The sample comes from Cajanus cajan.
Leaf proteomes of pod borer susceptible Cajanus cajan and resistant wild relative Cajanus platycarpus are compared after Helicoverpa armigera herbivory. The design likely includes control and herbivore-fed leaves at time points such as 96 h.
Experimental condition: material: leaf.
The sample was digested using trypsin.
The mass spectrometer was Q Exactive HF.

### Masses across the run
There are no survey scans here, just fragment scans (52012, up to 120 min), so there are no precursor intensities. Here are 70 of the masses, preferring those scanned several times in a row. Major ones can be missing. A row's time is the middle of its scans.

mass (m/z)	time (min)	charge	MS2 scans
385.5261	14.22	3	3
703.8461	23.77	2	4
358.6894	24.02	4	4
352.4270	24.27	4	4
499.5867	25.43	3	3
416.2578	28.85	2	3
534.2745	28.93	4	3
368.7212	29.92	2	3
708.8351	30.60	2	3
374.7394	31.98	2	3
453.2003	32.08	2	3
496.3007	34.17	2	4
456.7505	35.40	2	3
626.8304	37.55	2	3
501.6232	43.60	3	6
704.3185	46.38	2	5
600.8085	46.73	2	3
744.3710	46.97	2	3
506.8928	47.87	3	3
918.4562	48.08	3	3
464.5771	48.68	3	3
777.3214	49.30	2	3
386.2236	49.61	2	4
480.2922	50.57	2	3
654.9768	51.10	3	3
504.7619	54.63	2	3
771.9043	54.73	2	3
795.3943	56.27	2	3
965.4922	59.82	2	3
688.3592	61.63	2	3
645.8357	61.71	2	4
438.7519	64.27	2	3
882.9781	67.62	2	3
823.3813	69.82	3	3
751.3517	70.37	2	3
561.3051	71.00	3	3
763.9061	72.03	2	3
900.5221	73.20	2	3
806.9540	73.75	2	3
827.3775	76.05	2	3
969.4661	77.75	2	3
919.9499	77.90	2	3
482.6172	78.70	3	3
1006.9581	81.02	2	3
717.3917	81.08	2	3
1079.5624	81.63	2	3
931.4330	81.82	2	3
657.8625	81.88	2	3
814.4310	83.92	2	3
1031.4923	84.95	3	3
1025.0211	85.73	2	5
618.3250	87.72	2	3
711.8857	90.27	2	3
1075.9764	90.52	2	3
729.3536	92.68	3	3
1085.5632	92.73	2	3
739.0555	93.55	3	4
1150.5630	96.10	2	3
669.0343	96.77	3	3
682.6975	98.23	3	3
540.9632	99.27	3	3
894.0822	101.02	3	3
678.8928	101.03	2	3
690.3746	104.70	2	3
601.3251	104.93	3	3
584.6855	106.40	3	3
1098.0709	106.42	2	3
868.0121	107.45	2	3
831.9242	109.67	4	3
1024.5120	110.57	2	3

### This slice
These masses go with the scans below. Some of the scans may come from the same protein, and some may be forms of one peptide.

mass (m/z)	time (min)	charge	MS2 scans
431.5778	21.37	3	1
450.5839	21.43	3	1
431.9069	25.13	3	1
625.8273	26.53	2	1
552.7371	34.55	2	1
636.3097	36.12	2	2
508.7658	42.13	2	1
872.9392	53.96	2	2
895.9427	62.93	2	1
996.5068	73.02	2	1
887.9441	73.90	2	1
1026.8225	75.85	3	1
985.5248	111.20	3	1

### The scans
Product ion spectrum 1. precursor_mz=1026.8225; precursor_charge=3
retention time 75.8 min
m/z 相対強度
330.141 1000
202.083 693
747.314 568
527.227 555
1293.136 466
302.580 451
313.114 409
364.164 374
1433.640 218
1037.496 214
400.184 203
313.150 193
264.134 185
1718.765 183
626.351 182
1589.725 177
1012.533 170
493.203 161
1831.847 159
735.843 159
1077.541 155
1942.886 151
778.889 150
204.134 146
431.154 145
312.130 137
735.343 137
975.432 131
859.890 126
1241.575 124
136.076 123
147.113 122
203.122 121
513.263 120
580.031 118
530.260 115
Hits:
1) SNQYPNTSLIQIEGVNSKEEVGYYC[Carbamidomethyl]GK as its M+1 isotope (0.99)
Fragment assignments: immonium Y at 136.076 | y1 at 147.113 | b2 at 202.083 | y2 at 204.134 | b3-H2O at 312.130 | b3-NH3 at 313.114 | internal-PNT at 313.150 | b3 at 330.141 | y3 at 364.164 | internal-PNTS at 400.184 | b4 at 493.203 | internal-PNTSL at 513.263 | y4 at 527.227 | internal-PNTSLI at 626.351 | y6 at 747.314 | y15++ at 859.890 | y8 at 975.432 | y23++ at 1293.136 | y12 at 1433.640 | y14 at 1589.725 | y15 at 1718.765 | y16 at 1831.847 | y17-NH3 at 1942.886

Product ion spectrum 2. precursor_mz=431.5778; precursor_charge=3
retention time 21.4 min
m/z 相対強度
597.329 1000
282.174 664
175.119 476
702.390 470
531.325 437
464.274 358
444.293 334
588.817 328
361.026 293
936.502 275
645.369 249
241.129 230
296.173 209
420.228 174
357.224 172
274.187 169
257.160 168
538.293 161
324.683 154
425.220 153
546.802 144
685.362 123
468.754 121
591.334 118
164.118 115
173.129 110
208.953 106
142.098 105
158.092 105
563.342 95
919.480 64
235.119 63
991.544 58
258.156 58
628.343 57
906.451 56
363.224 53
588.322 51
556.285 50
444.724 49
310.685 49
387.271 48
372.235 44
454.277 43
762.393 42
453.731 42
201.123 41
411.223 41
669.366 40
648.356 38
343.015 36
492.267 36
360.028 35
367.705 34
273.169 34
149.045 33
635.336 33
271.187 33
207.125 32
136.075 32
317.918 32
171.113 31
Hits:
1) VTRPHGNSGIVR (0.99)
Fragment assignments: y1-NH3 at 158.092 | internal-GI at 171.113 | a2 at 173.129 | y1 at 175.119 | b2 at 201.123 | internal-PH-CO at 207.125 | internal-PH at 235.119 | y2-NH3 at 257.160 | internal-TR at 258.156 | y2 at 274.187 | b5++ at 296.173 | b6++ at 324.683 | b3 at 357.224 | y3 at 387.271 | y8-H2O++ at 411.223 | y8++ at 420.228 | b8++ at 425.220 | y4 at 444.293 | b9-H2O++ at 444.724 | b9++ at 453.731 | b4 at 454.277 | y9++ at 468.754 | internal-TRPH at 492.267 | y5 at 531.325 | y10-NH3++ at 538.293 | y10++ at 546.802 | a5 at 563.342 | y11-H2O++ at 588.322 | y11-NH3++ at 588.817 | b5 at 591.334 | y11++ at 597.329 | y6-NH3 at 628.343 | y6 at 645.369 | b6 at 648.356 | y7-NH3 at 685.362 | y7 at 702.390 | b7 at 762.393 | b9 at 906.451 | y9-NH3 at 919.480 | y9 at 936.502

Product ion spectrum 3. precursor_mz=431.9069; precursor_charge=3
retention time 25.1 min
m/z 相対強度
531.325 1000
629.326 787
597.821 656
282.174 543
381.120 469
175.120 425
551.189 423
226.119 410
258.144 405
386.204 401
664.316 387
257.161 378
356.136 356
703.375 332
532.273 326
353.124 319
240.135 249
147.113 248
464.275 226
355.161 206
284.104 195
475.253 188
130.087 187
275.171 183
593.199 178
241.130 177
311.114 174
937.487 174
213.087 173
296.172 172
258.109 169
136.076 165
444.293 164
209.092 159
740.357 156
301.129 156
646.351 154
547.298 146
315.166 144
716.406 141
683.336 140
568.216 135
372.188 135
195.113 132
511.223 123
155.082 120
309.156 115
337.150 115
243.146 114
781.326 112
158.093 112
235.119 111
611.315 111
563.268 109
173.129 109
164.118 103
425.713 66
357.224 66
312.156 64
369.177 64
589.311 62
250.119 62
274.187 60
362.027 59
Compared with scan 2, this peptide measures about 0.99 Da heavier. Recurring here: that scan's b3, b5++, y1, y2, y4 and y5. Moved by the same mass, divided by the ion's charge: that scan's b8++ to 425.713, y6 to 646.351, y7 to 703.375, y9 to 937.487, y10++ to 547.298.
Hits:
1) VTRPHGN[Deamidated]SGIVR (0.99)
Fragment assignments: y1-NH3 at 158.093 | a2 at 173.129 | y1 at 175.120 | internal-SGI-H2O at 240.135 | y2-NH3 at 257.161 | internal-SGI at 258.144 | y2 at 274.187 | b5++ at 296.172 | y6-NH3++ at 315.166 | b3 at 357.224 | b8++ at 425.713 | y4 at 444.293 | y5 at 531.325 | y10++ at 547.298 | y11-NH3++ at 589.311 | y11++ at 597.821 | y6-NH3 at 629.326 | y6 at 646.351 | y7 at 703.375 | y9 at 937.487

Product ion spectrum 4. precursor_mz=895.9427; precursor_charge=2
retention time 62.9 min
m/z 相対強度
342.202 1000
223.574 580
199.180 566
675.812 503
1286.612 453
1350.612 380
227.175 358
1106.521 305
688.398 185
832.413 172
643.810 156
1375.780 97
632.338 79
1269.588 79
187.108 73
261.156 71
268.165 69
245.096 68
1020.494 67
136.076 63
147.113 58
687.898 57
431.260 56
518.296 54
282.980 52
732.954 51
Hits:
1) LVDIPM[Oxidation]SNC[Carbamidomethyl]INSGINK (0.90)
Fragment assignments: y1 at 147.113 | y2 at 261.156 | y4 at 431.260 | y5 at 518.296 | y6 at 632.338 | y12-CH4SO++ at 643.810 | y12++ at 675.812 | y10 at 1106.521 | y12-CH4SO at 1286.612 | y12 at 1350.612

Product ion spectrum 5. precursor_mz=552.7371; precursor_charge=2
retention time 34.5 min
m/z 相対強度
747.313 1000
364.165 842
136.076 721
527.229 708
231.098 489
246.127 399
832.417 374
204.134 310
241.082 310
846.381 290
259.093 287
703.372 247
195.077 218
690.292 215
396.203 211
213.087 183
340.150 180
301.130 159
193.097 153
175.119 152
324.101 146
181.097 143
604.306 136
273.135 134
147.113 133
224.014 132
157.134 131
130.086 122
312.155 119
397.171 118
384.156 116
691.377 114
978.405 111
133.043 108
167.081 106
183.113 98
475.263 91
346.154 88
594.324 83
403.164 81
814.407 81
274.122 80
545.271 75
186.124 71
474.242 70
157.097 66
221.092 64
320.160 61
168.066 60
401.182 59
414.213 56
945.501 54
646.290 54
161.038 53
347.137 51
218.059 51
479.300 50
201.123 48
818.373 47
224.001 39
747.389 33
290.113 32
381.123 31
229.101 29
Hits:
1) EEVGYYC[Carbamidomethyl]GK (0.99)
Fragment assignments: y1-NH3 at 130.086 | immonium C(cam) at 133.043 | immonium Y at 136.076 | y1 at 147.113 | internal-VG at 157.097 | y2-H2O at 186.124 | internal-GY-CO at 193.097 | y2 at 204.134 | internal-C[Carbamidomethyl]G at 218.059 | internal-GY at 221.092 | a2 at 231.098 | b2-H2O at 241.082 | b2 at 259.093 | internal-VGY at 320.160 | internal-YC[Carbamidomethyl] at 324.101 | b3-H2O at 340.150 | y3-H2O at 346.154 | y3-NH3 at 347.137 | y3 at 364.165 | internal-YC[Carbamidomethyl]G at 381.123 | internal-GYY at 384.156 | b4-H2O at 397.171 | y4 at 527.229 | y5 at 690.292 | y6 at 747.313 | y7 at 846.381
Probable co-eluting peptide: C[Carbamidomethyl]LEVEQTAR, charge 2, m/z 553.27; its peaks: y1 at 175.119 | b2 at 274.122 | b3 at 403.164 | y4 at 475.263 | y5 at 604.306 | y6 at 703.372 | y7 at 832.417 | y8 at 945.501

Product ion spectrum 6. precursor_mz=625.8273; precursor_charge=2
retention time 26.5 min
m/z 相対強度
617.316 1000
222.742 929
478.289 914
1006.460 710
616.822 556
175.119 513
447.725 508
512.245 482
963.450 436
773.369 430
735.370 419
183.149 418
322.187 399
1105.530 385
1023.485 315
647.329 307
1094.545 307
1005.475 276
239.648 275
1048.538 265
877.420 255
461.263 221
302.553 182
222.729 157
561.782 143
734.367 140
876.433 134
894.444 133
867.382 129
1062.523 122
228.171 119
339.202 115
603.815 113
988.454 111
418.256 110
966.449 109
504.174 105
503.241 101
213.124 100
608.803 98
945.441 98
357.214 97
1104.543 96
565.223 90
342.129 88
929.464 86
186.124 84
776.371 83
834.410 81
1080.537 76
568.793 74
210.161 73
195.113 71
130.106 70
Hits:
1) KVETEADRFR (0.99)
Fragment assignments: y1 at 175.119 | b2-H2O at 210.161 | b2 at 228.171 | y2 at 322.187 | b3-H2O at 339.202 | b3 at 357.214 | y7++ at 447.725 | y3-NH3 at 461.263 | y3 at 478.289 | y8-H2O++ at 503.241 | y8++ at 512.245 | y9++ at 561.782 | precursor-H2O++ at 616.822 | precursor-NH3++ at 617.316 | y5-NH3 at 647.329 | b7 at 773.369 | y6-NH3 at 776.371 | y7-H2O at 876.433 | y7-NH3 at 877.420 | y7 at 894.444 | b8 at 929.464 | y8-H2O at 1005.475 | y8-NH3 at 1006.460 | y8 at 1023.485 | y9-H2O at 1104.543 | y9-NH3 at 1105.530

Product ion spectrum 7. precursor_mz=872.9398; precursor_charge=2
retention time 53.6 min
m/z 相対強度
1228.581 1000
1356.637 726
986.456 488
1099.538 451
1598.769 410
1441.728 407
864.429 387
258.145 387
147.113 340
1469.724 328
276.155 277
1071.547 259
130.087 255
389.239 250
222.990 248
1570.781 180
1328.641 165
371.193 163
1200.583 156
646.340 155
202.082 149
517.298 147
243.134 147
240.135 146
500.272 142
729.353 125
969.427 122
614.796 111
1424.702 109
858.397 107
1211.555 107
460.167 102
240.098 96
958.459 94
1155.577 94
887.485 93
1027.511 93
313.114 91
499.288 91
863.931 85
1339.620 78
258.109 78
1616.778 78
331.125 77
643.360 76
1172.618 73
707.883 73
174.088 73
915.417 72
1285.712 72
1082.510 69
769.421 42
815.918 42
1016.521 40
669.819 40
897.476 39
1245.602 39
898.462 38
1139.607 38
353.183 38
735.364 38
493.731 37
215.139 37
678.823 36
Hits:
1) NSEELREGAIEQLEK (0.99)
Fragment assignments: y1-NH3 at 130.087 | y1 at 147.113 | a2 at 174.088 | b2 at 202.082 | internal-EL-CO at 215.139 | internal-EQ-H2O at 240.098 | internal-EL at 243.134 | internal-EQ at 258.109 | y2-H2O at 258.145 | y2 at 276.155 | b3-H2O at 313.114 | b3 at 331.125 | internal-IEQ-H2O at 353.183 | internal-IEQ at 371.193 | y3 at 389.239 | b4 at 460.167 | b9++ at 493.731 | y4-H2O at 499.288 | y4-NH3 at 500.272 | y4 at 517.298 | b11++ at 614.796 | y11++ at 643.360 | y5 at 646.340 | b12-H2O++ at 669.819 | b12++ at 678.823 | y12++ at 707.883 | b6 at 729.353 | b13++ at 735.364 | y14++ at 815.918 | b7 at 858.397 | precursor-H2O++ at 863.931 | precursor-NH3++ at 864.429 | y8 at 887.485 | b8 at 915.417 | a9 at 958.459 | b9-NH3 at 969.427 | b9 at 986.456 | y9 at 1016.521 | a10 at 1071.547 | b10-NH3 at 1082.510 | b10 at 1099.538 | y10 at 1172.618 | a11 at 1200.583 | b11-NH3 at 1211.555 | b11 at 1228.581 | y11 at 1285.712 | a12 at 1328.641 | b12-NH3 at 1339.620 | b12 at 1356.637 | a13 at 1441.728 | b13 at 1469.724 | a14 at 1570.781 | b14 at 1598.769

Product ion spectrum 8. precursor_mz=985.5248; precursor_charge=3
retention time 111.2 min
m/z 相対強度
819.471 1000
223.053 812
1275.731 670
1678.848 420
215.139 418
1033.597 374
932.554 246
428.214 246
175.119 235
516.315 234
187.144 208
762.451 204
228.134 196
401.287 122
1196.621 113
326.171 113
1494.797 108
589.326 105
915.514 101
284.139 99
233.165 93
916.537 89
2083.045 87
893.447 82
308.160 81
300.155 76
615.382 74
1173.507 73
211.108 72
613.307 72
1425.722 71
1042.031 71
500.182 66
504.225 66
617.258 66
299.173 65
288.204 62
Hits: unknown

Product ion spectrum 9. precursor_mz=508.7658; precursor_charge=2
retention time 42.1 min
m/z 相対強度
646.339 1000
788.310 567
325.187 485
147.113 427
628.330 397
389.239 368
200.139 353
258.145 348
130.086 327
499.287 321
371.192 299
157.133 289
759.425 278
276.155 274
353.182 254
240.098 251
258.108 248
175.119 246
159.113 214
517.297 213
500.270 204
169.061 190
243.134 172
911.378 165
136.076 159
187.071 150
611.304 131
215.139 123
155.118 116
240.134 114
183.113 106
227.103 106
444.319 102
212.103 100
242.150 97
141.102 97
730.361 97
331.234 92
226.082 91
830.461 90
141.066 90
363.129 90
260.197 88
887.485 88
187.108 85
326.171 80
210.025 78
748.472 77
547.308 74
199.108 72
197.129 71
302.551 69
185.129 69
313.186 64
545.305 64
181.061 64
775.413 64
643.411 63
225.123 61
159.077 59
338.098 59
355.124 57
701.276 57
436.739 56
Compared with scan 7, this peptide measures about 728.35 Da lighter. Shared peaks include that scan's y1, y2, y3, y4, y5 and y8. Shifted by that mass: that scan's b8 to 187.071 (b2 here), b9 to 258.108 (b3 here), b10 to 371.192 (b4 here).
Hits:
1) EGAIEQLEK (0.99)
Fragment assignments: y1-NH3 at 130.086 | y1 at 147.113 | internal-AI-CO at 157.133 | a2 at 159.077 | b2-H2O at 169.061 | internal-AI at 185.129 | b2 at 187.071 | internal-IE-CO at 215.139 | internal-IE-H2O at 225.123 | b3-H2O at 240.098 | internal-QL at 242.150 | internal-IE at 243.134 | b3 at 258.108 | y2-H2O at 258.145 | y2 at 276.155 | b4-H2O at 353.182 | b4 at 371.192 | y3 at 389.239 | y4-H2O at 499.287 | y4-NH3 at 500.270 | y4 at 517.297 | y5-H2O at 628.330 | y5 at 646.339 | y6 at 759.425 | y7 at 830.461 | y8 at 887.485

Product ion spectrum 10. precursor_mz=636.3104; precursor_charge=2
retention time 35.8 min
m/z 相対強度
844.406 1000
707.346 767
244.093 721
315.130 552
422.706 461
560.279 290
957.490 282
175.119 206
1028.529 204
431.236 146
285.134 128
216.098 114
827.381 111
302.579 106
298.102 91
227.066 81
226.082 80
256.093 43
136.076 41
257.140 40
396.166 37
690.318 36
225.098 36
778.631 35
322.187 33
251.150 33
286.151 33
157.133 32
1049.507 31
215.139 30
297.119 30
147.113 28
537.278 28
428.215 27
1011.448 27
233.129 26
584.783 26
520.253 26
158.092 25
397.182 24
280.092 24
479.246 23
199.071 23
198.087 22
Hits:
1) NEAIHFEQQR (0.99)
Fragment assignments: y1-NH3 at 158.092 | y1 at 175.119 | a2 at 216.098 | b2-H2O at 226.082 | b2-NH3 at 227.066 | b2 at 244.093 | internal-IH at 251.150 | internal-HF-CO at 257.140 | internal-HF at 285.134 | y2-NH3 at 286.151 | b3-H2O at 297.119 | b3-NH3 at 298.102 | b3 at 315.130 | internal-AIH at 322.187 | y6++ at 422.706 | b4 at 428.215 | y3 at 431.236 | y7++ at 479.246 | y4 at 560.279 | y5-NH3 at 690.318 | y5 at 707.346 | y6-NH3 at 827.381 | y6 at 844.406 | y7 at 957.490 | y8 at 1028.529

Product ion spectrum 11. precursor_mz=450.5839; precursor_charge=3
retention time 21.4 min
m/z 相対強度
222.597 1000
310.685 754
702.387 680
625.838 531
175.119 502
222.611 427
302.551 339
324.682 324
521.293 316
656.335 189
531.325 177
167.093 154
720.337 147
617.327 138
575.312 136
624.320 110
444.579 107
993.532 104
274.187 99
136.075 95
Compared with scan 2, this peptide measures about 57.02 Da heavier. Recurring here: scan 2's y1, y2, y5 and y7. Shifted by that mass, divided by the ion's charge: scan 2's b5++ to 324.682, y10++ to 575.312, y11++ to 625.838.
Hits:
1) VTRPH[Carbamidomethyl]GNSGIVR (0.70)
Fragment assignments: y1 at 175.119 | y2 at 274.187 | b5++ at 324.682 | precursor-H2O+++ at 444.579 | y5 at 531.325 | y10++ at 575.312 | y11-NH3++ at 617.327 | y11++ at 625.838 | y7 at 702.387

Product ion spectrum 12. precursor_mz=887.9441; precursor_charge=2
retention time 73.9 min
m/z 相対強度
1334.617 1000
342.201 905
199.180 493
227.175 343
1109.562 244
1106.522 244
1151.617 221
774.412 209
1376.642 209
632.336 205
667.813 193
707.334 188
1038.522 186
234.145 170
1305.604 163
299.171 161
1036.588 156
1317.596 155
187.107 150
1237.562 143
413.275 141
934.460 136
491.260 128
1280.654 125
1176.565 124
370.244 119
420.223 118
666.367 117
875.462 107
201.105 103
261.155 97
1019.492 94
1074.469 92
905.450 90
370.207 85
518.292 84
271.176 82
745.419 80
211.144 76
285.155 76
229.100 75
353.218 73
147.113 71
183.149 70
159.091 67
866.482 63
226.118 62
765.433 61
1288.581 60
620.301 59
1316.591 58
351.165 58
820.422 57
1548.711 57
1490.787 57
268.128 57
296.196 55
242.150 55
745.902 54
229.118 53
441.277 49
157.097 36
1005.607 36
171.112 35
Against scan 4, the neutral mass is about 16.00 Da lighter. The peaks in common include that scan's y1, y2, y5, y6 and y10. Moved by the same mass, divided by the ion's charge: scan 4's y12 to 1334.617, y12++ to 667.813.
Hits:
1) LVDIPMSNC[Carbamidomethyl]INSGINK (0.99)
Fragment assignments: y1 at 147.113 | y2 at 261.155 | y5 at 518.292 | y6 at 632.336 | y12++ at 667.813 | y7 at 745.419 | y8 at 905.450 | y9 at 1019.492 | y10 at 1106.522 | y11 at 1237.562 | y12-NH3 at 1317.596 | y12 at 1334.617
Probable co-eluting peptide: VGAGLAENQNLSEAWSK, charge 2, m/z 887.44; its peaks: b2 at 157.097 | y2 at 234.145 | b4 at 285.155 | y3 at 420.223 | y4 at 491.260 | y5 at 620.301 | y6 at 707.334 | y7 at 820.422 | y8 at 934.460 | y10 at 1176.565 | y11 at 1305.604 | y12 at 1376.642

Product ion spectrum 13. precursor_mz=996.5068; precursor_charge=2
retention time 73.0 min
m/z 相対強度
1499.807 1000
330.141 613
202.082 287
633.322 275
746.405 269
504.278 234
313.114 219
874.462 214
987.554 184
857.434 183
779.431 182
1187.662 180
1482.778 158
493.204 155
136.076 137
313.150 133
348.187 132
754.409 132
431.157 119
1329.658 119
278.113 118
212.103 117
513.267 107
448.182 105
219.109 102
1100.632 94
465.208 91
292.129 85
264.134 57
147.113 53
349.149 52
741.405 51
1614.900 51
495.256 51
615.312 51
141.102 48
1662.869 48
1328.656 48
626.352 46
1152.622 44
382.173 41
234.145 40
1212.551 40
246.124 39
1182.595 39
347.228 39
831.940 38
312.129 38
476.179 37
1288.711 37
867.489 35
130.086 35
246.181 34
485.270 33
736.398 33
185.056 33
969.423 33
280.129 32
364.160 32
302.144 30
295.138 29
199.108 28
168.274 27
Hits:
1) SNQYPNTSLIQIEGVNSK (0.99)
Fragment assignments: y1-NH3 at 130.086 | immonium Y at 136.076 | y1 at 147.113 | b2-NH3 at 185.056 | b2 at 202.082 | internal-PN at 212.103 | y2 at 234.145 | internal-QY-CO at 264.134 | internal-QY at 292.129 | internal-PNT-H2O at 295.138 | a3 at 302.144 | b3-H2O at 312.129 | b3-NH3 at 313.114 | internal-PNT at 313.150 | b3 at 330.141 | y3 at 348.187 | a4 at 465.208 | b4-NH3 at 476.179 | y9-H2O++ at 485.270 | b4 at 493.204 | y5 at 504.278 | internal-PNTSL at 513.267 | y6-H2O at 615.312 | internal-PNTSLI at 626.352 | y6 at 633.322 | y14-H2O++ at 741.405 | y7 at 746.405 | y15++ at 831.940 | y8-NH3 at 857.434 | y8 at 874.462 | y9 at 987.554 | y10 at 1100.632 | y11 at 1187.662 | y12 at 1288.711 | y14-NH3 at 1482.778 | y14 at 1499.807 | y15 at 1662.869

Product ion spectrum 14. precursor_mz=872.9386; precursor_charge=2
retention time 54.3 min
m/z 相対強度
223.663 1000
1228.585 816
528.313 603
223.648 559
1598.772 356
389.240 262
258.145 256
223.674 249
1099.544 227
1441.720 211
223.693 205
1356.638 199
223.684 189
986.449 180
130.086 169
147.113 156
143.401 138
Same precursor as scan 7. Recurring here: that scan's b9, b10, b11, b12, b14, y1 and y3.
Hits:
1) NSEELREGAIEQLEK (0.90)
Fragment assignments: y1-NH3 at 130.086 | y1 at 147.113 | y2-H2O at 258.145 | y3 at 389.240 | b9 at 986.449 | b10 at 1099.544 | b11 at 1228.585 | b12 at 1356.638 | b14 at 1598.772

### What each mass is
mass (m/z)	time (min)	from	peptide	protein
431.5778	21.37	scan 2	VTRPHGNSGIVR	60S ribosomal protein L35a-3 (A0A151TVY0)
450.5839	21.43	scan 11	VTRPH[Carbamidomethyl]GNSGIVR (uncertain)	60S ribosomal protein L35a-3 (A0A151TVY0), if the peptide is right
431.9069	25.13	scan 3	VTRPHGN[Deamidated]SGIVR	60S ribosomal protein L35a-3 (A0A151TVY0)
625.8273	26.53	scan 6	KVETEADRFR	atpF
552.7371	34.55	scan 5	EEVGYYC[Carbamidomethyl]GK	60S ribosomal protein L35a-3 (A0A151TVY0)
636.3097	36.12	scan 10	NEAIHFEQQR	atpF
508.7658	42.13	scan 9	EGAIEQLEK	atpF
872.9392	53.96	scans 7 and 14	NSEELREGAIEQLEK	atpF
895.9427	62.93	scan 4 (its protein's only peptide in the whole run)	LVDIPM[Oxidation]SNC[Carbamidomethyl]INSGINK	Glucose-1-phosphate adenylyltransferase (A0A151TXD1) (rests on one peptide)
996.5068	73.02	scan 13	SNQYPNTSLIQIEGVNSK	60S ribosomal protein L35a-3 (A0A151TVY0)
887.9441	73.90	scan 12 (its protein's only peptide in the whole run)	LVDIPMSNC[Carbamidomethyl]INSGINK	Glucose-1-phosphate adenylyltransferase (A0A151TXD1) (rests on one peptide)
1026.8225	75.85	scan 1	SNQYPNTSLIQIEGVNSKEEVGYYC[Carbamidomethyl]GK as its M+1 isotope	60S ribosomal protein L35a-3 (A0A151TVY0)
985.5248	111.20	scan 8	unassigned	-

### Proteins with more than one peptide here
- Scans 1, 2, 3, 5 and 13: 4 peptides of 60S ribosomal protein L35a-3 (KK1_010443, A0A151TVY0). These scans cover residues 26-52 and 76-87 of its 112 residues. Scan 11 may belong here too.
- Scans 6, 7, 9, 10 and 14: 4 peptides of ATP synthase subunit b, chloroplastic (atpF, A0A1S5RW05). These scans cover residues 74-88, 95-104 and 134-143 of its 192 residues.